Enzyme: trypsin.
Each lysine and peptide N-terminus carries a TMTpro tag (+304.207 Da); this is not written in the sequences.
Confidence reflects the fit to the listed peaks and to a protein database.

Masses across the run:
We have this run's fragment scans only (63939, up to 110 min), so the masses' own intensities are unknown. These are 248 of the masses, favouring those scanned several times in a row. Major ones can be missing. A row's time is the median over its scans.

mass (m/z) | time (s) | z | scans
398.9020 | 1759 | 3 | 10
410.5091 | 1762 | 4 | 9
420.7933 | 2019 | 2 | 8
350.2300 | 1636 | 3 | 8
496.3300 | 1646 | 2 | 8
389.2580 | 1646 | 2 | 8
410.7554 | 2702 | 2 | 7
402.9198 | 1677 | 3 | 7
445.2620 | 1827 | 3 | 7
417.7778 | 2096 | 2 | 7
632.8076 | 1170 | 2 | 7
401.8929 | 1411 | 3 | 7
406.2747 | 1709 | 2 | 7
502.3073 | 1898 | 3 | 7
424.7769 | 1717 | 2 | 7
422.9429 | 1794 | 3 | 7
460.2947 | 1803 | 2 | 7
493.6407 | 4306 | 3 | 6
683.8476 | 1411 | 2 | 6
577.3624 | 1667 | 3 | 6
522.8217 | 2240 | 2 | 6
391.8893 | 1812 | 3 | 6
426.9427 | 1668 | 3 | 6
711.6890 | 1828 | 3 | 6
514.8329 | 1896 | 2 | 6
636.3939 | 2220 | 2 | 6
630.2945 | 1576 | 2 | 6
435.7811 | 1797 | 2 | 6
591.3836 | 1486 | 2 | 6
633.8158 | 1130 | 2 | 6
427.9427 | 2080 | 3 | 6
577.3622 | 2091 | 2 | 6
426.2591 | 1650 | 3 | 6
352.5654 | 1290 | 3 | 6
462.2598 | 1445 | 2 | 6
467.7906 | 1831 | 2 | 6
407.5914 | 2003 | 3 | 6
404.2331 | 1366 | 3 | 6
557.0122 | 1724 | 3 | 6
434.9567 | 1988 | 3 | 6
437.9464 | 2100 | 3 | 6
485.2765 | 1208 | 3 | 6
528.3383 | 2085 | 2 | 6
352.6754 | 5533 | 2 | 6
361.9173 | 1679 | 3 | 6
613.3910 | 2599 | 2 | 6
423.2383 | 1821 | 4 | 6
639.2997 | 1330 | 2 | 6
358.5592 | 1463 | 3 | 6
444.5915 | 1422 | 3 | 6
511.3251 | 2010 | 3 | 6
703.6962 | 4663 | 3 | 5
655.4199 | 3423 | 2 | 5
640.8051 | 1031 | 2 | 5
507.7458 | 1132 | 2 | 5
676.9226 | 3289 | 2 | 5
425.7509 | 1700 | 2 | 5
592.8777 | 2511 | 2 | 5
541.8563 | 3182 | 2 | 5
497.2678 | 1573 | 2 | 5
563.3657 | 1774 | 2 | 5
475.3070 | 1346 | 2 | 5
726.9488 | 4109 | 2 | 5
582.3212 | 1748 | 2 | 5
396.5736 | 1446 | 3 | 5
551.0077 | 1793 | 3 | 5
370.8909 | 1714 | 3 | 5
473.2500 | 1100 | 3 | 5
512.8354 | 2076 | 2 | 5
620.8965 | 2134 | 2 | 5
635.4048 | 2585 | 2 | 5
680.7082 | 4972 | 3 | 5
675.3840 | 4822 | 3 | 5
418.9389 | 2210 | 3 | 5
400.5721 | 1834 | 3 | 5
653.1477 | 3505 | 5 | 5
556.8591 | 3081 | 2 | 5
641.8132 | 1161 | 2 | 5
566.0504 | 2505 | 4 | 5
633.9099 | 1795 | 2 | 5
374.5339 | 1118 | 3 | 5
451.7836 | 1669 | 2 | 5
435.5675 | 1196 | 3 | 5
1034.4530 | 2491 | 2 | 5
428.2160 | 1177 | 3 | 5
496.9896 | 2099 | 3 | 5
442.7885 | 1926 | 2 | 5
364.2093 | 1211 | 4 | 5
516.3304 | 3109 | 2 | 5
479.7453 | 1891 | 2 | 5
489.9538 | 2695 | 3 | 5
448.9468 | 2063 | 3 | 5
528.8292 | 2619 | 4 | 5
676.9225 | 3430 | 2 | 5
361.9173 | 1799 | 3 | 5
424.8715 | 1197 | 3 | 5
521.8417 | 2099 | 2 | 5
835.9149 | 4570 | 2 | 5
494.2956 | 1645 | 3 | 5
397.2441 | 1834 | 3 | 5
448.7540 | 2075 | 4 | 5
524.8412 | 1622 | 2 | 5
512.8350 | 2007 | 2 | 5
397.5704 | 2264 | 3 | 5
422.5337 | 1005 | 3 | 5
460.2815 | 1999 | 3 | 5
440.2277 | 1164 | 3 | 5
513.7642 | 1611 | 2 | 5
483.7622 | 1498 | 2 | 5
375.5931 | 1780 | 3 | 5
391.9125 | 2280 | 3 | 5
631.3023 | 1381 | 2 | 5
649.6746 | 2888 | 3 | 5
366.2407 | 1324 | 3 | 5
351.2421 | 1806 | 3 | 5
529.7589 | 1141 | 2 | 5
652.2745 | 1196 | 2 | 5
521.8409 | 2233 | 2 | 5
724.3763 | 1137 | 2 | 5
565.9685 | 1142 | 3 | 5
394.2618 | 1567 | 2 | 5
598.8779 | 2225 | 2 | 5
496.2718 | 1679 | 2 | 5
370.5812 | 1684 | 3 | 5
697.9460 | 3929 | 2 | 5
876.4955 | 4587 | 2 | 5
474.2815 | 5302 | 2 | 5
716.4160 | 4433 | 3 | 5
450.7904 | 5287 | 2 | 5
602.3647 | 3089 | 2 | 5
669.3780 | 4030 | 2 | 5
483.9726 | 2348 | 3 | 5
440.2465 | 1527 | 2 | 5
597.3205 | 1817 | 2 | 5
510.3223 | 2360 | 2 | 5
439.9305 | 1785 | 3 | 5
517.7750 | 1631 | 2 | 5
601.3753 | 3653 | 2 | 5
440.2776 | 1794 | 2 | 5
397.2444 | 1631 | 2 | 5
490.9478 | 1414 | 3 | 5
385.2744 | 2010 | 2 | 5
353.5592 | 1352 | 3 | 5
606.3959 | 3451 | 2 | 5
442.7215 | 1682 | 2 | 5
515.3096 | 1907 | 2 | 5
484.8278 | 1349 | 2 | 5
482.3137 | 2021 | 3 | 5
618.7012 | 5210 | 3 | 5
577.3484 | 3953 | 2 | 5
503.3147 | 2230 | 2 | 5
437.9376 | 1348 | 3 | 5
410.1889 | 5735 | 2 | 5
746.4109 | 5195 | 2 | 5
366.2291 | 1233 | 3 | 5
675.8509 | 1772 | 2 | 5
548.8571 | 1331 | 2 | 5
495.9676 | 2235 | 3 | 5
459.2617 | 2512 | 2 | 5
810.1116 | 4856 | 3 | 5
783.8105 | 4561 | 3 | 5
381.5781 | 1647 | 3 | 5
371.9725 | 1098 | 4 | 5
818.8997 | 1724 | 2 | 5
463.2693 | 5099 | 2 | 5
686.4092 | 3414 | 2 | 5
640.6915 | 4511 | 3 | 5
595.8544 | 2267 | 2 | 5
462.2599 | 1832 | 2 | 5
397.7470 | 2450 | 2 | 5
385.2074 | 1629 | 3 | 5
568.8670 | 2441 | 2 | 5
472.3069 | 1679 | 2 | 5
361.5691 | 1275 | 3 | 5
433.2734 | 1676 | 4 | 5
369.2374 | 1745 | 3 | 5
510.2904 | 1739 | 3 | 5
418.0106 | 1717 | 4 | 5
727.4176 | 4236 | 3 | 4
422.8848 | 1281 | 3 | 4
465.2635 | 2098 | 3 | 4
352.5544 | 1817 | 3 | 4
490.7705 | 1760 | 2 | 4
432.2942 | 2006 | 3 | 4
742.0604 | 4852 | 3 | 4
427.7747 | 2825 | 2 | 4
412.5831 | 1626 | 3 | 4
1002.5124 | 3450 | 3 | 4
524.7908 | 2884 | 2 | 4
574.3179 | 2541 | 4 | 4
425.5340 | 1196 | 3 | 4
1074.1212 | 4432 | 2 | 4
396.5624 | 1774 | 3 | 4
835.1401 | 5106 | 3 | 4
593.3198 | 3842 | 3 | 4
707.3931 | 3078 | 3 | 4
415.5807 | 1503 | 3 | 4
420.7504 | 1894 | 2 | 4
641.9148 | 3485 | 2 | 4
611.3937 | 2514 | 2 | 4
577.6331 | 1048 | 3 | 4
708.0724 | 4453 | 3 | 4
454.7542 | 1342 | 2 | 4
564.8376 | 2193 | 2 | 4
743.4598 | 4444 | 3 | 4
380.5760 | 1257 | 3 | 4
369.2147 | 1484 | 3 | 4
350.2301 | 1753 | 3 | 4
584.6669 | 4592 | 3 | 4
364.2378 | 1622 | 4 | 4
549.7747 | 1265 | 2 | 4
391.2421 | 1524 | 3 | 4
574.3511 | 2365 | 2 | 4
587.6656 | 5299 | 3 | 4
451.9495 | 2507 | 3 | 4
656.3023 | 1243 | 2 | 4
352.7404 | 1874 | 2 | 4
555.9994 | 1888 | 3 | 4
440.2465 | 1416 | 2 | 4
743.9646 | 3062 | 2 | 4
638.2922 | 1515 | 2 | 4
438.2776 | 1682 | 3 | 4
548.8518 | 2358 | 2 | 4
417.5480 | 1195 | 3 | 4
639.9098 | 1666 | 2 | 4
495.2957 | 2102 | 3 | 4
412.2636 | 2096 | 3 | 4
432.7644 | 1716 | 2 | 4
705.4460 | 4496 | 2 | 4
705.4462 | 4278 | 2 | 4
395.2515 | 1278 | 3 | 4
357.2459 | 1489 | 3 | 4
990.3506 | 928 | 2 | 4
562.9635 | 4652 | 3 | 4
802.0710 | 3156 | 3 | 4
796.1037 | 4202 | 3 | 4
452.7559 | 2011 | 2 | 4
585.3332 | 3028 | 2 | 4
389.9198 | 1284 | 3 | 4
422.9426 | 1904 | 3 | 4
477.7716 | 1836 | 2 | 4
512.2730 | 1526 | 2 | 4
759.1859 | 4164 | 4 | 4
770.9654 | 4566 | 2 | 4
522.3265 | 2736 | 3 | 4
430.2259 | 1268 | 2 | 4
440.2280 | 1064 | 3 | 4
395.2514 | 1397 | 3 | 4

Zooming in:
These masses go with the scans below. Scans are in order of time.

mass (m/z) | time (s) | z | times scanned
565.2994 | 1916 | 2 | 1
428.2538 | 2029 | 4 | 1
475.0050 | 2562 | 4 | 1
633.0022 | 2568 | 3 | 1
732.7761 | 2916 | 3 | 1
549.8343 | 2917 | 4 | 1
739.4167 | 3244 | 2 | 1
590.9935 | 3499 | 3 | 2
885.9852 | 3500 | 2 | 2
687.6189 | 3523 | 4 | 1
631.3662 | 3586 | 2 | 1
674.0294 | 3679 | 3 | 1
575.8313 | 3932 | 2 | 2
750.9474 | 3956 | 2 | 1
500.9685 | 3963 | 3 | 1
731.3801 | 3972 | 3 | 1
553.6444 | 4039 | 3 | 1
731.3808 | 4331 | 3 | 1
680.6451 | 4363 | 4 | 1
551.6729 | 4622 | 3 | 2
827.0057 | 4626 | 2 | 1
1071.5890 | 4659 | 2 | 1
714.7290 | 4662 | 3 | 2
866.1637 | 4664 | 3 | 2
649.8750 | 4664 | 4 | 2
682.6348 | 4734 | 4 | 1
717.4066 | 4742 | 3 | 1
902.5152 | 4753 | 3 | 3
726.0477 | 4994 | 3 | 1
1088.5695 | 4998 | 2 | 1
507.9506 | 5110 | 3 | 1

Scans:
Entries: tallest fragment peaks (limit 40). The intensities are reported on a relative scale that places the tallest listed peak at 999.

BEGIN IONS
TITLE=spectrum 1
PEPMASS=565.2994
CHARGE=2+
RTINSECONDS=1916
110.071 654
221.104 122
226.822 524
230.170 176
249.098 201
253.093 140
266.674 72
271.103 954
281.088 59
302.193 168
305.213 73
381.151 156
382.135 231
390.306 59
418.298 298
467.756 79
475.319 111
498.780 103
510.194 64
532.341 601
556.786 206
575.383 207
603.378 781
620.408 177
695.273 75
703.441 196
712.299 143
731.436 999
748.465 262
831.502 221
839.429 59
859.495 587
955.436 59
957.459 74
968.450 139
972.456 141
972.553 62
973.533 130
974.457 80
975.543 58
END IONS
Candidates, best first: {"LGGAQQHD": "99%"}
Labelled peaks:
m/z 110.07: Imm-H
m/z 253.09: y2-H2O
m/z 271.10: y2
m/z 305.21: whole tag
m/z 381.15: y3-H2O
m/z 382.14: y3-NH3
m/z 390.31: a1
m/z 418.30: b1
m/z 475.32: b2
m/z 498.78: b7++
m/z 510.19: y4-NH3
m/z 532.34: b3
m/z 556.79: prec-NH3++
m/z 575.38: a4
m/z 603.38: b4
m/z 695.27: y7-NH3
m/z 703.44: a5
m/z 712.30: y7
m/z 731.44: b5
m/z 831.50: a6
m/z 859.50: b6

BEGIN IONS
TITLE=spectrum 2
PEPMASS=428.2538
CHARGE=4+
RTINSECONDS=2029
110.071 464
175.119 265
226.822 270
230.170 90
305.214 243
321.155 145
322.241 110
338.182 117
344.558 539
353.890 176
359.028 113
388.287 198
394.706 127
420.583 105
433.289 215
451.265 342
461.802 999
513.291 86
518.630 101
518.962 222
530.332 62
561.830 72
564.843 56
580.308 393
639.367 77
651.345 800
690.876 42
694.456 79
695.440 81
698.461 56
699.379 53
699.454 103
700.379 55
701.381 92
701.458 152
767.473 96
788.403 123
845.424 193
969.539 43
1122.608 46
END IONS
Candidates, best first: {"QKGHAELYR": "99%"}
Labelled peaks:
m/z 110.07: Imm-H
m/z 175.12: y1
m/z 305.21: whole tag
m/z 321.16: y2-NH3
m/z 338.18: y2
m/z 353.89: b4+++
m/z 394.71: y6++
m/z 420.58: b6+++
m/z 433.29: b2++
m/z 451.27: y3
m/z 461.80: b3++
m/z 530.33: b4++
m/z 580.31: y4
m/z 639.37: y8++
m/z 651.35: y5
m/z 788.40: y6
m/z 845.42: y7

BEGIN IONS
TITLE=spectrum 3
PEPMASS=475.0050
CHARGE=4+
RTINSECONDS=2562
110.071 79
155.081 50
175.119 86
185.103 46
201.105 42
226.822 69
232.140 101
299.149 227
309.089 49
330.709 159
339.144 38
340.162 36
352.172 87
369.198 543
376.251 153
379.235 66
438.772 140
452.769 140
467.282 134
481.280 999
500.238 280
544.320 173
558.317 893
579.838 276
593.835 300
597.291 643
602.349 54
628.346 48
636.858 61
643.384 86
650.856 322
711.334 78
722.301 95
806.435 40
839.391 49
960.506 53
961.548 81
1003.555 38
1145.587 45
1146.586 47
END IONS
Candidates, best first: {"RAGAPFGPGANPMHGR": "98%"}
Labelled peaks:
m/z 110.07: Imm-H
m/z 155.08: int(GP)
m/z 175.12: y1
m/z 185.10: y3++
m/z 232.14: y2
m/z 299.15: y5++
m/z 330.71: b4++
m/z 340.16: int(PGAN)
m/z 352.17: y3-NH3
m/z 369.20: y3
m/z 379.24: b5++
m/z 452.77: b6++
m/z 481.28: b7++
m/z 500.24: y4
m/z 558.32: b9++
m/z 593.84: b10++
m/z 597.29: y5
m/z 643.38: b4-NH3
m/z 650.86: b11++
m/z 711.33: y6
m/z 839.39: y8
m/z 961.55: b7

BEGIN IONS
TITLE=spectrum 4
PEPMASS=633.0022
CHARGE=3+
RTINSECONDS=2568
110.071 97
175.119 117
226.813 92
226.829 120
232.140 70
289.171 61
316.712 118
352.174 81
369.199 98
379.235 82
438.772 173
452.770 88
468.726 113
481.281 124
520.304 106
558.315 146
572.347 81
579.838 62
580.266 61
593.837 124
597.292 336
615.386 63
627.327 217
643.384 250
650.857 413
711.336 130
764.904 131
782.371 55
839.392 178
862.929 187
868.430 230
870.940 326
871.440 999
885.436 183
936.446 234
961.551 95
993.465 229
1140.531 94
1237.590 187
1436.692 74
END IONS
Same neutral mass as scan 3, in a different charge state and at about the same time. Recurring here: scan 3's b10++, b11++, y1, y2, y3, y5, y6 and y8.
Candidates, best first: {"RAGAPFGPGANPMHGR": "99%"}
Labelled peaks:
m/z 110.07: Imm-H
m/z 175.12: y1
m/z 232.14: y2
m/z 352.17: y3-NH3
m/z 369.20: y3
m/z 379.24: b5++
m/z 452.77: b6++
m/z 468.73: y9++
m/z 481.28: b7++
m/z 558.32: b9++
m/z 572.35: b3-NH3
m/z 580.27: y5-NH3
m/z 593.84: b10++
m/z 597.29: y5
m/z 627.33: prec-NH3+++
m/z 643.38: b4-NH3
m/z 650.86: b11++
m/z 711.34: y6
m/z 764.90: b13++
m/z 782.37: y7
m/z 839.39: y8
m/z 936.45: y9
m/z 961.55: b7
m/z 993.47: y10
m/z 1140.53: y11
m/z 1237.59: y12
m/z 1436.69: y15

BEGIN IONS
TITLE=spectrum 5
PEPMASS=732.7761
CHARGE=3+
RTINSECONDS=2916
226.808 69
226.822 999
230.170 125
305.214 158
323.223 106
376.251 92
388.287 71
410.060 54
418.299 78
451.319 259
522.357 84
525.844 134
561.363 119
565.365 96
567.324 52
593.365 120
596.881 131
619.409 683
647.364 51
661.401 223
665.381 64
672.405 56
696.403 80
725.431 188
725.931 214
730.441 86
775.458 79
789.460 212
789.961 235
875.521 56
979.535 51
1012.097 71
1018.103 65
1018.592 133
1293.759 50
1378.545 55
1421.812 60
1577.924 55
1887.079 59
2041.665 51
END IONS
Candidates, best first: {"AKIEAAEQQPAK": "99%"}
Labelled peaks:
m/z 305.21: whole tag
m/z 376.25: b1
m/z 451.32: y1
m/z 522.36: y2
m/z 525.84: b4++
m/z 561.36: b5++
m/z 596.88: b6++
m/z 619.41: y3
m/z 661.40: b7++
m/z 725.43: b8++
m/z 725.93: b8++ M+1
m/z 730.44: y4-NH3
m/z 789.46: b9++
m/z 789.96: b9++ M+1
m/z 875.52: y5
m/z 1577.92: b9

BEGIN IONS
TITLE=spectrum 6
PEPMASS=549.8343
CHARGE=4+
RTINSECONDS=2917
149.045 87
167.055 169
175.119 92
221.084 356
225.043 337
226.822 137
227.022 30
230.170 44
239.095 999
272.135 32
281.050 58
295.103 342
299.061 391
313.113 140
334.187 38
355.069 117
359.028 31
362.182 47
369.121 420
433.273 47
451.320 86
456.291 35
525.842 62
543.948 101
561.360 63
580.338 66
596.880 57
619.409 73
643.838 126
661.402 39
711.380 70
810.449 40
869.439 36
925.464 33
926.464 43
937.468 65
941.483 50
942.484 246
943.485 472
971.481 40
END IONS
Same neutral mass as scan 5, in a different charge state and at about the same time. Shared peaks include scan 5's b4++, b5++, b6++, b7++, y1 and y3.
Candidates, best first: {"AKIEAAEQQPAK": "90%"}
Labelled peaks:
m/z 451.32: y1
m/z 525.84: b4++
m/z 561.36: b5++
m/z 596.88: b6++
m/z 619.41: y3
m/z 661.40: b7++

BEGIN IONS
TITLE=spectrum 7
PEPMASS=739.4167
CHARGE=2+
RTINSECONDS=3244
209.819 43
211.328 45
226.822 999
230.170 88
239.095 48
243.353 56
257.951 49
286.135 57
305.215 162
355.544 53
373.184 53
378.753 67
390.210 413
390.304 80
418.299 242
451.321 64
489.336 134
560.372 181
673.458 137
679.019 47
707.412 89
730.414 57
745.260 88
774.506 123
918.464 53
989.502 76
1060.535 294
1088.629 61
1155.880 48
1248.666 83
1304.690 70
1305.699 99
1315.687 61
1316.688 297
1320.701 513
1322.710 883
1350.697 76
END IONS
Candidates, best first: {"LAAITAQDSQR": "99%"}
Labelled peaks:
m/z 305.22: whole tag
m/z 373.18: y3-NH3
m/z 390.21: y3
m/z 390.30: a1
m/z 418.30: b1
m/z 489.34: b2
m/z 560.37: b3
m/z 673.46: b4
m/z 730.41: prec-H2O++
m/z 774.51: b5
m/z 918.46: y8
m/z 989.50: y9
m/z 1060.54: y10
m/z 1088.63: b8

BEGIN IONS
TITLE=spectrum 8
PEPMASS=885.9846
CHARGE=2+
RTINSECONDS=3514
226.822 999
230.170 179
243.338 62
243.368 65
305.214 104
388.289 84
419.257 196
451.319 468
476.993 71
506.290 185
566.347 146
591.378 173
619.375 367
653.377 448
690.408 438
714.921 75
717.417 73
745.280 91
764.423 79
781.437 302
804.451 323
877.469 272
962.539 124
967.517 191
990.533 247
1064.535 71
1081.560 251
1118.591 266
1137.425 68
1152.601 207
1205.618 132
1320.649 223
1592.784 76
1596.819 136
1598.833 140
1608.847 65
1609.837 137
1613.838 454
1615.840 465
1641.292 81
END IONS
Candidates, best first: {"NSLANWQSDK": "99%"}
Labelled peaks:
m/z 305.21: whole tag
m/z 419.26: b1
m/z 451.32: y1
m/z 506.29: b2
m/z 566.35: y2
m/z 591.38: a3
m/z 619.38: b3
m/z 653.38: y3
m/z 690.41: b4
m/z 781.44: y4
m/z 804.45: b5
m/z 877.47: prec-NH3++
m/z 962.54: a6
m/z 967.52: y5
m/z 990.53: b6
m/z 1064.54: y6-NH3
m/z 1081.56: y6
m/z 1118.59: b7
m/z 1152.60: y7
m/z 1205.62: b8
m/z 1320.65: b9

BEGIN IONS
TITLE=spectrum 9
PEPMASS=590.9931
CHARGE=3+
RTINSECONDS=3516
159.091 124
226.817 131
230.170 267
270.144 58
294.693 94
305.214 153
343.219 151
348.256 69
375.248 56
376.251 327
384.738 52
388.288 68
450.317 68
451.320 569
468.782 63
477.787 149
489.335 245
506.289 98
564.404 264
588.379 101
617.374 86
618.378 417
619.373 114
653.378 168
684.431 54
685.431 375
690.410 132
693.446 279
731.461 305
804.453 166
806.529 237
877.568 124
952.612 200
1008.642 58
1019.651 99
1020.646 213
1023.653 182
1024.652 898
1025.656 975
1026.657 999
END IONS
Same neutral mass as scan 8, at another charge and at about the same time. Recurring here: that scan's b2, b3, b4, b5, y1 and y3.
Candidates, best first: {"NSLANWQSDK": "90%"}
Labelled peaks:
m/z 159.09: Imm-W
m/z 305.21: whole tag
m/z 451.32: y1
m/z 506.29: b2
m/z 619.37: b3
m/z 653.38: y3
m/z 690.41: b4
m/z 804.45: b5

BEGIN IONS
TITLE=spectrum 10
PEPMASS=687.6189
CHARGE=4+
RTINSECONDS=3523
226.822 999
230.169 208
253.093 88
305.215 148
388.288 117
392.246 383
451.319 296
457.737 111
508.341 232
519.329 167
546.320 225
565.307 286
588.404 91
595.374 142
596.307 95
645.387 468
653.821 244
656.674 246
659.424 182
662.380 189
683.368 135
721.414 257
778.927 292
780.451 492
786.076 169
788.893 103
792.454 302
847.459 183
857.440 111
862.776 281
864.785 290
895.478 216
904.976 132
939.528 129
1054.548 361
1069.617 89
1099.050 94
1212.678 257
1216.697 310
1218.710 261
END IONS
Candidates, best first: {"SPGVFFDHDGGKN(deam)NASGK": "95%"}
Labelled peaks:
m/z 253.09: int(DH)
m/z 305.22: whole tag
m/z 392.25: b1
m/z 451.32: y1
m/z 508.34: y2
m/z 546.32: b3
m/z 565.31: y11+++
m/z 595.37: y3
m/z 596.31: b8++
m/z 645.39: b4
m/z 653.82: b9++
m/z 656.67: b13+++
m/z 662.38: int(KN(deam)N)
m/z 683.37: prec-NH3++++
m/z 721.41: y9++
m/z 778.93: y10++
m/z 780.45: y5
m/z 786.08: y17+++
m/z 792.45: b5
m/z 847.46: y11++
m/z 895.48: y6
m/z 904.98: y12++
m/z 939.53: b6
m/z 1054.55: b7

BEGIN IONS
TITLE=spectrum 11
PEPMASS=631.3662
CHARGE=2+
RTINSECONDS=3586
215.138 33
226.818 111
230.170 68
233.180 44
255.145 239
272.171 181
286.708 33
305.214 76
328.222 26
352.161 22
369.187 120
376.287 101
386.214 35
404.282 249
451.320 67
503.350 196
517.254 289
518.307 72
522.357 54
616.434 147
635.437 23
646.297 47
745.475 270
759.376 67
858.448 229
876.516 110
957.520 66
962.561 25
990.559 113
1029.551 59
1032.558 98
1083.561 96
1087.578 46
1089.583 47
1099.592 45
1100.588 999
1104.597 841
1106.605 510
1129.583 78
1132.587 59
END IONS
Candidates, best first: {"VVIEMNPR": "99%"}
Labelled peaks:
m/z 255.15: y2-NH3
m/z 272.17: y2
m/z 305.21: whole tag
m/z 369.19: y3-NH3
m/z 376.29: a1
m/z 386.21: y3
m/z 404.28: b1
m/z 503.35: b2
m/z 517.25: y4
m/z 616.43: b3
m/z 646.30: y5
m/z 745.48: b4
m/z 759.38: y6
m/z 858.45: y7
m/z 876.52: b5
m/z 962.56: a6
m/z 990.56: b6

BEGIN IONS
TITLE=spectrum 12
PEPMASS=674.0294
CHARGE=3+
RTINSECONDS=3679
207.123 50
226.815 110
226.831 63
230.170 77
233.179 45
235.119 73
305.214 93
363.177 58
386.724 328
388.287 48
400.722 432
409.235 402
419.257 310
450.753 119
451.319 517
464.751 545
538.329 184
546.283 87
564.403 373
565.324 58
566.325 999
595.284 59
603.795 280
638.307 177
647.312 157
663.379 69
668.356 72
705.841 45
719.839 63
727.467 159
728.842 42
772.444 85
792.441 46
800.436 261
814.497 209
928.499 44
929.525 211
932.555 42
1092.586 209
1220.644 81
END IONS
Candidates, best first: {"NFPHQYDSYLK": "99%"}
Labelled peaks:
m/z 207.12: int(PH-CO)
m/z 235.12: int(PH)
m/z 305.21: whole tag
m/z 363.18: int(PHQ)
m/z 400.72: b4++
m/z 419.26: b1
m/z 451.32: y1
m/z 464.75: b5++
m/z 538.33: a2
m/z 546.28: b6++
m/z 564.40: y2
m/z 566.33: b2
m/z 595.28: b7-NH3++
m/z 603.80: b7++
m/z 638.31: b8-H2O++
m/z 647.31: b8++
m/z 663.38: b3
m/z 668.36: prec-NH3+++
m/z 719.84: b9-H2O++
m/z 727.47: y3
m/z 728.84: b9++
m/z 772.44: a4
m/z 800.44: b4
m/z 814.50: y4
m/z 928.50: b5
m/z 929.53: y5
m/z 1092.59: y6
m/z 1220.64: y7

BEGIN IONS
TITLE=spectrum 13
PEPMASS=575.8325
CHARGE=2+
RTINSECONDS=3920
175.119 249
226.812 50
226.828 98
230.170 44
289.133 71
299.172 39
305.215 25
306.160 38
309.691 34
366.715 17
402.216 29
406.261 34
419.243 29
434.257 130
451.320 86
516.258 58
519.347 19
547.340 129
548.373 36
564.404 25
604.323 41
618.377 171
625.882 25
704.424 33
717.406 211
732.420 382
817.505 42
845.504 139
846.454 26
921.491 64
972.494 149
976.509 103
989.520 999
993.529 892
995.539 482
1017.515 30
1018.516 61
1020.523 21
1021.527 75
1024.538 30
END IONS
Candidates, best first: {"ELANLMR": "99%"}
Labelled peaks:
m/z 175.12: y1
m/z 289.13: y2-NH3
m/z 299.17: int(LAN)
m/z 305.22: whole tag
m/z 306.16: y2
m/z 402.22: y3-NH3
m/z 406.26: a1
m/z 419.24: y3
m/z 434.26: b1
m/z 516.26: y4-NH3
m/z 519.35: a2
m/z 547.34: b2
m/z 604.32: y5
m/z 618.38: b3
m/z 704.42: a4
m/z 717.41: y6
m/z 732.42: b4
m/z 817.51: a5
m/z 845.50: b5

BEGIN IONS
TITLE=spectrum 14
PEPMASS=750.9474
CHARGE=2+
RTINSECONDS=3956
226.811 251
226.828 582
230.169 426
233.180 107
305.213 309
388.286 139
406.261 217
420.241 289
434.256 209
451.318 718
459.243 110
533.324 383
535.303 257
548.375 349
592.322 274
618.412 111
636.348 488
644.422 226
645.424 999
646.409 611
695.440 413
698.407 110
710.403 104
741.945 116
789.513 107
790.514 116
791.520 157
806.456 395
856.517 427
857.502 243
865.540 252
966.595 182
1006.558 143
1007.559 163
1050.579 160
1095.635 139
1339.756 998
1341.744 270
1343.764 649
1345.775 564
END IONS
Candidates, best first: {"TETLGPFK": "99%"}
Labelled peaks:
m/z 305.21: whole tag
m/z 406.26: b1
m/z 451.32: y1
m/z 535.30: b2
m/z 636.35: b3
m/z 695.44: y3
m/z 741.95: prec-H2O++
m/z 806.46: b5
m/z 865.54: y5
m/z 966.60: y6
m/z 1050.58: b7
m/z 1095.64: y7
Likely interfering peptide: DLLPNPPK (2+), giving b2 533.32, y2 548.38, y3 645.42, b3 646.41, y5 856.52, b5 857.50

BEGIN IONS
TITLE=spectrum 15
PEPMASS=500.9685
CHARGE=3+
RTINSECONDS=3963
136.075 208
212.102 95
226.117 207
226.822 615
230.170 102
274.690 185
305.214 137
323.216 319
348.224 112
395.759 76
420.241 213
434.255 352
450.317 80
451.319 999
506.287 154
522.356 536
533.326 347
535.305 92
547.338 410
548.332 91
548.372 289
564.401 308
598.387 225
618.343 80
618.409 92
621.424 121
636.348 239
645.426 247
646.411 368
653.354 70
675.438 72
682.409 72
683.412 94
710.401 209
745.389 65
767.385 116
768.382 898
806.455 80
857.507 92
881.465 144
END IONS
Same neutral mass as scan 14, at another charge and at about the same time. The peaks in common include scan 14's b2, b3, b5 and y1.
Candidates, best first: {"TETLGPFK": "98%"}
Labelled peaks:
m/z 305.21: whole tag
m/z 348.22: y3++
m/z 451.32: y1
m/z 535.31: b2
m/z 598.39: y2
m/z 618.34: b3-H2O
m/z 636.35: b3
m/z 806.46: b5

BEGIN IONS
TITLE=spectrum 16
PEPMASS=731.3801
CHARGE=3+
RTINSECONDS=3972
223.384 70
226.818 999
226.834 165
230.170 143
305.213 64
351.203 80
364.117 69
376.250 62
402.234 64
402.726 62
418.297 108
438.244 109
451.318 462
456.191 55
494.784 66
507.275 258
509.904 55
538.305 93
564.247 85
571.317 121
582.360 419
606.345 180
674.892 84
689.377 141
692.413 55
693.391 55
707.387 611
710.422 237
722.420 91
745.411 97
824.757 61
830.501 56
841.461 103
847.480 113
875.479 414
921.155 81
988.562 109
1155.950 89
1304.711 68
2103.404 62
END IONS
Candidates, best first: {"SDVTPALSEM(ox)MQMK": "95%"}
Labelled peaks:
m/z 305.21: whole tag
m/z 364.12: int(SEM(ox))
m/z 451.32: y1
m/z 507.28: b2
m/z 582.36: y2
m/z 606.35: b3
m/z 689.38: b4-H2O
m/z 692.41: y3-H2O
m/z 693.39: y3-NH3
m/z 707.39: b4
m/z 710.42: y3
m/z 841.46: y4
m/z 847.48: a6
m/z 875.48: b6
m/z 988.56: b7

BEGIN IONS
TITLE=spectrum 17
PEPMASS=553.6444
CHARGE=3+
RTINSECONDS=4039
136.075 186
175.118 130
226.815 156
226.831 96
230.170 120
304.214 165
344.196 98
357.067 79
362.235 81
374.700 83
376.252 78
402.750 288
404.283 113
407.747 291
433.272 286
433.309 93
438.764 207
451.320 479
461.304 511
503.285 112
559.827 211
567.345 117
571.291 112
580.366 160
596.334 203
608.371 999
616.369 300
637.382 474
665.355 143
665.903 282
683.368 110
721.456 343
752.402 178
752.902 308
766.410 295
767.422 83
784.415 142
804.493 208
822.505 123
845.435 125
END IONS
Candidates, best first: {"VYYDLLEQRR": "90%"}
Labelled peaks:
m/z 136.08: Imm-Y
m/z 175.12: y1
m/z 404.28: b1
m/z 407.75: y6++
m/z 567.35: b2
m/z 571.29: y4-NH3
m/z 845.44: b4

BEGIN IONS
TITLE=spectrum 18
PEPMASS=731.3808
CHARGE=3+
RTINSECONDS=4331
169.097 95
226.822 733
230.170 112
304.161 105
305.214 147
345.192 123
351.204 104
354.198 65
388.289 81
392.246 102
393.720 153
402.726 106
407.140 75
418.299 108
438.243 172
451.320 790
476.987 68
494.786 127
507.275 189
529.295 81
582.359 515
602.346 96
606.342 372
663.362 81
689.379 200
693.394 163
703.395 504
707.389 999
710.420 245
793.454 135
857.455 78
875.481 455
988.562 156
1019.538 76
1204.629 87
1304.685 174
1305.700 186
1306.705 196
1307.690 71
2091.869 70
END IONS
The same precursor as scan 16, but 6 min later. A modification may sit on another residue here, which would move the fragments between the two sites. Shared peaks include scan 16's b2, b3, b4, b6, b7, y1, y2 and y3.
Candidates, best first: {"SDVTPALSEMM(ox)QMK": "90%", "SDVTPALSEM(ox)MQMK": "5%"}
These differ only in where the modification sits.
Labelled peaks (first sequence):
m/z 169.10: int(PA)
m/z 305.21: whole tag
m/z 392.25: b1
m/z 407.14: int(MM(ox)Q)
m/z 451.32: y1
m/z 507.28: b2
m/z 582.36: y2
m/z 606.34: b3
m/z 689.38: b4-H2O
m/z 693.39: y3-NH3
m/z 707.39: b4
m/z 710.42: y3
m/z 793.45: y4-CH4SO
m/z 857.46: y4
m/z 875.48: b6
m/z 988.56: b7
m/z 1204.63: b9

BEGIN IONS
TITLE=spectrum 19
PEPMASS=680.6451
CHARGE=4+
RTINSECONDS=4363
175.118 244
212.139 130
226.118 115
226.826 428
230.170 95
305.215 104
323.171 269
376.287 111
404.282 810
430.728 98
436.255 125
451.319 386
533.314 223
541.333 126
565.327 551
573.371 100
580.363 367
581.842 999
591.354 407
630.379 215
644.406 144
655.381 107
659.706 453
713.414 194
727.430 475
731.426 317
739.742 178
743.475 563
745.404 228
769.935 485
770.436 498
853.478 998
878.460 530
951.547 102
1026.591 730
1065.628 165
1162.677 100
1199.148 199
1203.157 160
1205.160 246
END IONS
Candidates, best first: {"LKSEDQLRDPADVASLVVR": "90%"}
Labelled peaks:
m/z 175.12: y1
m/z 305.22: whole tag
m/z 565.33: b9+++
m/z 573.37: y5
m/z 591.35: b5++
m/z 644.41: y6
m/z 655.38: b6++
m/z 659.71: b12+++
m/z 743.48: y7
m/z 769.94: y14++
m/z 770.44: y14++ M+1
m/z 1026.59: y10

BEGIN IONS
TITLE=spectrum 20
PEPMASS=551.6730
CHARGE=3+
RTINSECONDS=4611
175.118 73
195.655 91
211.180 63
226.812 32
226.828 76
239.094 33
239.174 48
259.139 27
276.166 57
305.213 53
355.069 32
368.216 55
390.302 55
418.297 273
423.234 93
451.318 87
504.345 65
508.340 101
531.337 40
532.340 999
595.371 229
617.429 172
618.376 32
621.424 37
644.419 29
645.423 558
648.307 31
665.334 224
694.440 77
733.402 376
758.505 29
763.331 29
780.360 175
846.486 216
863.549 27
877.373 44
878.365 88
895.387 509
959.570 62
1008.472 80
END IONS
Candidates, best first: {"IAEDILVSGK": "99%"}
Labelled peaks:
m/z 305.21: whole tag
m/z 390.30: a1
m/z 418.30: b1
m/z 451.32: y1
m/z 508.34: y2
m/z 595.37: y3
m/z 618.38: b3
m/z 694.44: y4
m/z 733.40: b4
m/z 846.49: b5
m/z 959.57: b6

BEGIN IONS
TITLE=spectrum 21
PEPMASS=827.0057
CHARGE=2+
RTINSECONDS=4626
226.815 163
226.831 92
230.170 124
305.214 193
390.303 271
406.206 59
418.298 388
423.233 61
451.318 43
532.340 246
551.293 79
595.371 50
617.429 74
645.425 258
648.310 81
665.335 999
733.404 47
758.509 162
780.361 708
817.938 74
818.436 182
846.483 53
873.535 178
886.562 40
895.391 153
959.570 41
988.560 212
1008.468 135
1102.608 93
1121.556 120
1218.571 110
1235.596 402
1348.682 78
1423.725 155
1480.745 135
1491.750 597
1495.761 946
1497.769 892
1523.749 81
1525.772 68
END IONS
Same neutral mass as scan 20, in a different charge state and at about the same time. Shared peaks include that scan's b1, b4, b5, b6, y1 and y3.
Candidates, best first: {"IAEDILVSGK": "90%"}
Labelled peaks:
m/z 305.21: whole tag
m/z 390.30: a1
m/z 418.30: b1
m/z 451.32: y1
m/z 595.37: y3
m/z 733.40: b4
m/z 846.48: b5
m/z 959.57: b6
Likely interfering peptide: INLLDDNQFTR (2+), giving y3 423.23, b2 532.34, y4 551.29, b3 645.43, y5 665.34, b4 758.51, y6 780.36, b5 873.54, y7 895.39, b6 988.56, y8 1008.47, b7 1102.61, y9 1121.56, y10 1235.60

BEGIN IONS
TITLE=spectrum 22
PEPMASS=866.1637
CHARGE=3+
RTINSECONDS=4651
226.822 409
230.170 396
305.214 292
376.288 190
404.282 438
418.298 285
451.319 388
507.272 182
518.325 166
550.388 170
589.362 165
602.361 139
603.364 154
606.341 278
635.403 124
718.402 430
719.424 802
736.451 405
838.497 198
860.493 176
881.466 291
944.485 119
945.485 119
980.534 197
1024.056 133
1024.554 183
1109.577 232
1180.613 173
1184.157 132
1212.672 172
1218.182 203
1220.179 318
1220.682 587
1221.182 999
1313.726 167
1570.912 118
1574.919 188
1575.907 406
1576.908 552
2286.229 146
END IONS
Candidates, best first: {"VNAEYVEAFTKGEVK": "99%"}
Labelled peaks:
m/z 305.21: whole tag
m/z 376.29: a1
m/z 404.28: b1
m/z 451.32: y1
m/z 518.33: b2
m/z 550.39: y2
m/z 589.36: b3
m/z 635.40: y6++
m/z 718.40: b4
m/z 719.42: y4-NH3
m/z 736.45: y4
m/z 860.49: prec-NH3+++
m/z 881.47: b5
m/z 980.53: b6
m/z 1024.06: b13++
m/z 1024.55: b13++ M+1
m/z 1109.58: b7
m/z 1180.61: b8

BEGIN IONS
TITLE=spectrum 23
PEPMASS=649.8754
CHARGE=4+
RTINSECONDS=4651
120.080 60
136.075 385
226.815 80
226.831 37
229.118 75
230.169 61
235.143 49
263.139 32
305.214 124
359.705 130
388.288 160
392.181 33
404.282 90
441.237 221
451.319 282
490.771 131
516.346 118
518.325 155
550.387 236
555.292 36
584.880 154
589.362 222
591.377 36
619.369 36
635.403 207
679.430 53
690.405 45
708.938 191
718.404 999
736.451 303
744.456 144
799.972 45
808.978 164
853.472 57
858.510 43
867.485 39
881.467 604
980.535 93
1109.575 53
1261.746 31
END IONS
Same neutral mass as scan 22, at another charge and at about the same time. The peaks in common include scan 22's b4, b5, b6, b7, y1, y2, y4 and y6++.
Candidates, best first: {"VNAEYVEAFTKGEVK": "99%"}
Labelled peaks:
m/z 120.08: Imm-F
m/z 136.08: Imm-Y
m/z 229.12: int(VE)
m/z 235.14: int(YV-CO)
m/z 263.14: int(YV)
m/z 305.21: whole tag
m/z 392.18: int(EYV)
m/z 404.28: b1
m/z 451.32: y1
m/z 518.33: b2
m/z 550.39: y2
m/z 584.88: y5++
m/z 589.36: b3
m/z 591.38: int(TKG)
m/z 619.37: int(KGE)
m/z 635.40: y6++
m/z 679.43: y3
m/z 690.41: a4
m/z 708.94: y7++
m/z 718.40: b4
m/z 736.45: y4
m/z 744.46: y8++
m/z 799.97: y9-H2O++
m/z 808.98: y9++
m/z 853.47: a5
m/z 858.51: y10++
m/z 881.47: b5
m/z 980.54: b6
m/z 1109.58: b7

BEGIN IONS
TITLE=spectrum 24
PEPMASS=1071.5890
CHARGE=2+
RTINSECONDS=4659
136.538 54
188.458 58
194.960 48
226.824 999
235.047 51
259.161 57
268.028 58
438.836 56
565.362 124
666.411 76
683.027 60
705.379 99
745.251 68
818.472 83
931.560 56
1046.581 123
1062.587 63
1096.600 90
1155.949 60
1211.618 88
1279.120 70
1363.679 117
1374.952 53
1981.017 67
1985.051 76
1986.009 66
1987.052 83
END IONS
Candidates, best first: {"GQQSIIDAMDITGGK": "99%"}
Labelled peaks:
m/z 565.36: y3
m/z 666.41: y4
m/z 705.38: b4
m/z 818.47: b5
m/z 931.56: b6
m/z 1046.58: b7
m/z 1062.59: prec-H2O++
m/z 1096.60: y8
m/z 1211.62: y9
m/z 1363.68: b10

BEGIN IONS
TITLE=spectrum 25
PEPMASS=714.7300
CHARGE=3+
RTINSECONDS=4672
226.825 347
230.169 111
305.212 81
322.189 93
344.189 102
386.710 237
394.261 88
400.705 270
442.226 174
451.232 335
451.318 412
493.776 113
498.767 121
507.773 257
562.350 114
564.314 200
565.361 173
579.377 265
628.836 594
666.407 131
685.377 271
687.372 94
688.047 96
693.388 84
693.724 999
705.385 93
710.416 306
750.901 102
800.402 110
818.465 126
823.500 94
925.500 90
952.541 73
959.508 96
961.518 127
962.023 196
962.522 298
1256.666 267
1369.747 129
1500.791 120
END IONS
Same neutral mass as scan 24, in a different charge state and at about the same time. Recurring here: scan 24's b4, b5, y3 and y4.
Candidates, best first: {"GQQSIIDAMDITGGK": "90%"}
Labelled peaks:
m/z 305.21: whole tag
m/z 451.32: y1
m/z 565.36: y3
m/z 666.41: y4
m/z 687.37: b4-H2O
m/z 705.39: b4
m/z 818.47: b5

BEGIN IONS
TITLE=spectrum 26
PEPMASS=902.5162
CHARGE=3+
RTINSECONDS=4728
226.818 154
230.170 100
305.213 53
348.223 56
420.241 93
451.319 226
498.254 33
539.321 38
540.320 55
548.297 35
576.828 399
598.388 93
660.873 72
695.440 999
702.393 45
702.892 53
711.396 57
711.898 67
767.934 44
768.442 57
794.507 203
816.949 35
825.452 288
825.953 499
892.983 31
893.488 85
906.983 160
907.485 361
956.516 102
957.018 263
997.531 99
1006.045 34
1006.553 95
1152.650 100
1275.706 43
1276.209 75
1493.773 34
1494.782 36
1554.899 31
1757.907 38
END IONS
Candidates, best first: {"DQGKDPATLDYVVPFK": "99%"}
Labelled peaks:
m/z 305.21: whole tag
m/z 348.22: y3++
m/z 420.24: b1
m/z 451.32: y1
m/z 498.25: int(PATLD)
m/z 548.30: b2
m/z 576.83: b5++
m/z 598.39: y2
m/z 660.87: b7++
m/z 695.44: y3
m/z 702.39: b8-H2O++
m/z 702.89: b8-H2O++ M+1
m/z 711.40: b8++
m/z 711.90: b8++ M+1
m/z 767.93: b9++
m/z 768.44: y11-H2O++
m/z 794.51: y4
m/z 825.45: b10++
m/z 825.95: y12-H2O++
m/z 906.98: b11++
m/z 956.52: b12++
m/z 997.53: b13-NH3++
m/z 1006.05: b13++
m/z 1152.65: b5

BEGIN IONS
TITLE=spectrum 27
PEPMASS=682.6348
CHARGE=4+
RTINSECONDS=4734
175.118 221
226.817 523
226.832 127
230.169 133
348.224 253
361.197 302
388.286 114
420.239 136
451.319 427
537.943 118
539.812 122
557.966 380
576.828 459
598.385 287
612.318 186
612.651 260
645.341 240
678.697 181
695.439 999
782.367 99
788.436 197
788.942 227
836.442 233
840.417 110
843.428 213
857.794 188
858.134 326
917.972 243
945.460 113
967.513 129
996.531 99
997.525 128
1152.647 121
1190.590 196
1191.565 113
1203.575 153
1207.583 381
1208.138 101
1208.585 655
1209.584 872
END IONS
Relative to scan 26, the neutral mass is about 21.98 Da heavier. Shared peaks include scan 26's b1, b5, b5++, y1, y2, y3 and y3++. Moved by the same mass, divided by the ion's charge: scan 26's b10++ to 836.44, b11++ to 917.97, b12++ to 967.51.
Candidates, best first: {"DQGKDPATLDYVVPFK, carrying a sodium ion in place of a proton (+21.982 Da) at an undetermined site": "90%"}
Labelled peaks:
m/z 348.22: y3++
m/z 420.24: b1
m/z 451.32: y1
m/z 576.83: b5++
m/z 598.39: y2
m/z 695.44: y3
m/z 788.44: y11++
m/z 788.94: y11++ M+1
m/z 836.44: b10++
m/z 917.97: b11++
m/z 967.51: b12++
m/z 1152.65: b5

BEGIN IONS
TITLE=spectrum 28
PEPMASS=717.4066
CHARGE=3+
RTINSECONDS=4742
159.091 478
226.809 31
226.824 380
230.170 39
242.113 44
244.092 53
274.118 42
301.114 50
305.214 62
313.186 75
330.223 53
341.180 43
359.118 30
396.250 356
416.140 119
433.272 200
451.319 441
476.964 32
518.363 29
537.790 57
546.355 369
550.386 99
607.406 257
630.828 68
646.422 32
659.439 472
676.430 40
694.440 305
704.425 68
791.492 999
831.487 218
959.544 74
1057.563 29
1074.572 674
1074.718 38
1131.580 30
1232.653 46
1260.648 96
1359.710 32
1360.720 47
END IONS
Candidates, best first: {"QLLGDQDWVPSGVK": "99%"}
Labelled peaks:
m/z 159.09: Imm-W
m/z 242.11: int(PSG)
m/z 244.09: int(DQ)
m/z 301.11: int(GDQ)
m/z 305.21: whole tag
m/z 341.18: int(VPSG)
m/z 359.12: int(DQD)
m/z 396.25: y5++
m/z 416.14: int(GDQD)
m/z 433.27: b1
m/z 451.32: y1
m/z 518.36: a2
m/z 546.36: b2
m/z 550.39: y2
m/z 607.41: y3
m/z 659.44: b3
m/z 676.43: y4-H2O
m/z 694.44: y4
m/z 791.49: y5
m/z 831.49: b5
m/z 959.54: b6
m/z 1074.57: b7
m/z 1232.65: a8
m/z 1260.65: b8
m/z 1359.71: b9
m/z 1360.72: b9 M+1

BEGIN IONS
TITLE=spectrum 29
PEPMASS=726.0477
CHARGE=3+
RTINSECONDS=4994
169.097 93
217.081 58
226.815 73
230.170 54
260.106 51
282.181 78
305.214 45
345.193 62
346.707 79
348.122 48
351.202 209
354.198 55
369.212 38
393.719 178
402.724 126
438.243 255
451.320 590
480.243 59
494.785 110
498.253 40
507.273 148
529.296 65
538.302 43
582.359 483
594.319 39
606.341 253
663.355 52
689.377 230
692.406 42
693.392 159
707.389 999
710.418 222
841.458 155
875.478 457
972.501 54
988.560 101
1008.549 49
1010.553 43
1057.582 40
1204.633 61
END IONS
Relative to scan 16, this peptide measures about 16.00 Da lighter. Shared peaks include scan 16's b3, b4, b6, b7, y1, y2, y3 and y4.
Candidates, best first: {"SDVTPALSEMMQMK": "99%"}
Labelled peaks:
m/z 169.10: int(PA)
m/z 217.08: int(SE)
m/z 260.11: int(MQ)
m/z 282.18: int(PAL)
m/z 305.21: whole tag
m/z 348.12: int(SEM)
m/z 369.21: int(VTPA)
m/z 451.32: y1
m/z 498.25: int(PALSE)
m/z 507.27: b2
m/z 582.36: y2
m/z 606.34: b3
m/z 689.38: b4-H2O
m/z 692.41: y3-H2O
m/z 693.39: y3-NH3
m/z 707.39: b4
m/z 710.42: y3
m/z 841.46: y4
m/z 875.48: b6
m/z 972.50: y5
m/z 988.56: b7
m/z 1057.58: b8-H2O
m/z 1204.63: b9

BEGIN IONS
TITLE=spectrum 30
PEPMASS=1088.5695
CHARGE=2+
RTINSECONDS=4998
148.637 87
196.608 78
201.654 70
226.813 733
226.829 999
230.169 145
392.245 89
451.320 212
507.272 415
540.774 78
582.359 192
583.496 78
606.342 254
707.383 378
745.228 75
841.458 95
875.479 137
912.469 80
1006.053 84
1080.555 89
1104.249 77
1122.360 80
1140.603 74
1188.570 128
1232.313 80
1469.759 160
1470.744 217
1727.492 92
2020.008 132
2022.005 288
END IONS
The same neutral mass as scan 29, in a different charge state and at about the same time. The peaks in common include scan 29's b2, b3, b4, b6, y1, y2 and y4.
Candidates, best first: {"SDVTPALSEMMQMK": "99%"}
Labelled peaks:
m/z 392.25: b1
m/z 451.32: y1
m/z 507.27: b2
m/z 582.36: y2
m/z 606.34: b3
m/z 707.38: b4
m/z 841.46: y4
m/z 875.48: b6
m/z 1188.57: y7
m/z 1469.76: y10

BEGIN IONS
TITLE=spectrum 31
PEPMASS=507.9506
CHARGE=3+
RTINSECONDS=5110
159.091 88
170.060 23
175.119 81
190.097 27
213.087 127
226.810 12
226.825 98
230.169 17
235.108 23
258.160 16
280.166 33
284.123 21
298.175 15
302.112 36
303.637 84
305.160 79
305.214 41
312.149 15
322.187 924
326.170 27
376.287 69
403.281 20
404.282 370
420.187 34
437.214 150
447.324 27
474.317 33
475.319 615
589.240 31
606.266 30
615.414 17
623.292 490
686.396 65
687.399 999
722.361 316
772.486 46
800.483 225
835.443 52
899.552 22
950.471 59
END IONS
Candidates, best first: {"VAPDIVWDFR": "99%"}
Labelled peaks:
m/z 159.09: Imm-W
m/z 175.12: y1
m/z 213.09: int(PD)
m/z 284.12: int(APD)
m/z 302.11: int(WD)
m/z 303.64: y4-NH3++
m/z 305.16: y2-NH3
m/z 305.21: whole tag
m/z 312.15: y4++
m/z 322.19: y2
m/z 326.17: int(PDI)
m/z 376.29: a1
m/z 404.28: b1
m/z 420.19: y3-NH3
m/z 437.21: y3
m/z 447.32: a2
m/z 475.32: b2
m/z 606.27: y4-NH3
m/z 623.29: y4
m/z 687.40: b4
m/z 722.36: y5
m/z 772.49: a5
m/z 800.48: b5
m/z 835.44: y6
m/z 899.55: b6
m/z 950.47: y7

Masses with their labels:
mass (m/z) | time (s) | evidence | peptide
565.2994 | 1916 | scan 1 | LGGAQQHD
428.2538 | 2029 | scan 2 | QKGHAELYR
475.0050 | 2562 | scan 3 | RAGAPFGPGANPMHGR
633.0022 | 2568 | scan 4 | RAGAPFGPGANPMHGR
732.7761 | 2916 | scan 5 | AKIEAAEQQPAK
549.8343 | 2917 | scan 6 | AKIEAAEQQPAK
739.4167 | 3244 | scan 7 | LAAITAQDSQR
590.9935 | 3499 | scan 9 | NSLANWQSDK
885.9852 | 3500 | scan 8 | NSLANWQSDK
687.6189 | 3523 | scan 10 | SPGVFFDHDGGKN(deam)NASGK
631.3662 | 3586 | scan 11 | VVIEMNPR
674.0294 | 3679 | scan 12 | NFPHQYDSYLK
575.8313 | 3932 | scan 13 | ELANLMR
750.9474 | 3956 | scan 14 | TETLGPFK
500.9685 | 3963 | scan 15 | TETLGPFK
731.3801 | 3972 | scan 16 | SDVTPALSEM(ox)MQMK
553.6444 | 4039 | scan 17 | VYYDLLEQRR
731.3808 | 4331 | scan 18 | SDVTPALSEMM(ox)QMK (site uncertain)
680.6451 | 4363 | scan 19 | LKSEDQLRDPADVASLVVR
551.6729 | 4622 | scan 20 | IAEDILVSGK
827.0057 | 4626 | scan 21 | IAEDILVSGK
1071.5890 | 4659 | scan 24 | GQQSIIDAMDITGGK
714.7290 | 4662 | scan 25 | GQQSIIDAMDITGGK
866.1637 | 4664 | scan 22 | VNAEYVEAFTKGEVK
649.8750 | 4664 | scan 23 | VNAEYVEAFTKGEVK
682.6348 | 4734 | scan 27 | DQGKDPATLDYVVPFK and a sodium ion in place of a proton (+21.982 Da), position not fixed by the fragments
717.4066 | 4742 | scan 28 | QLLGDQDWVPSGVK
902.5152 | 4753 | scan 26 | DQGKDPATLDYVVPFK
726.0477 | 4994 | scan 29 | SDVTPALSEMMQMK
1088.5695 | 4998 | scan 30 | SDVTPALSEMMQMK
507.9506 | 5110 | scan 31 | VAPDIVWDFR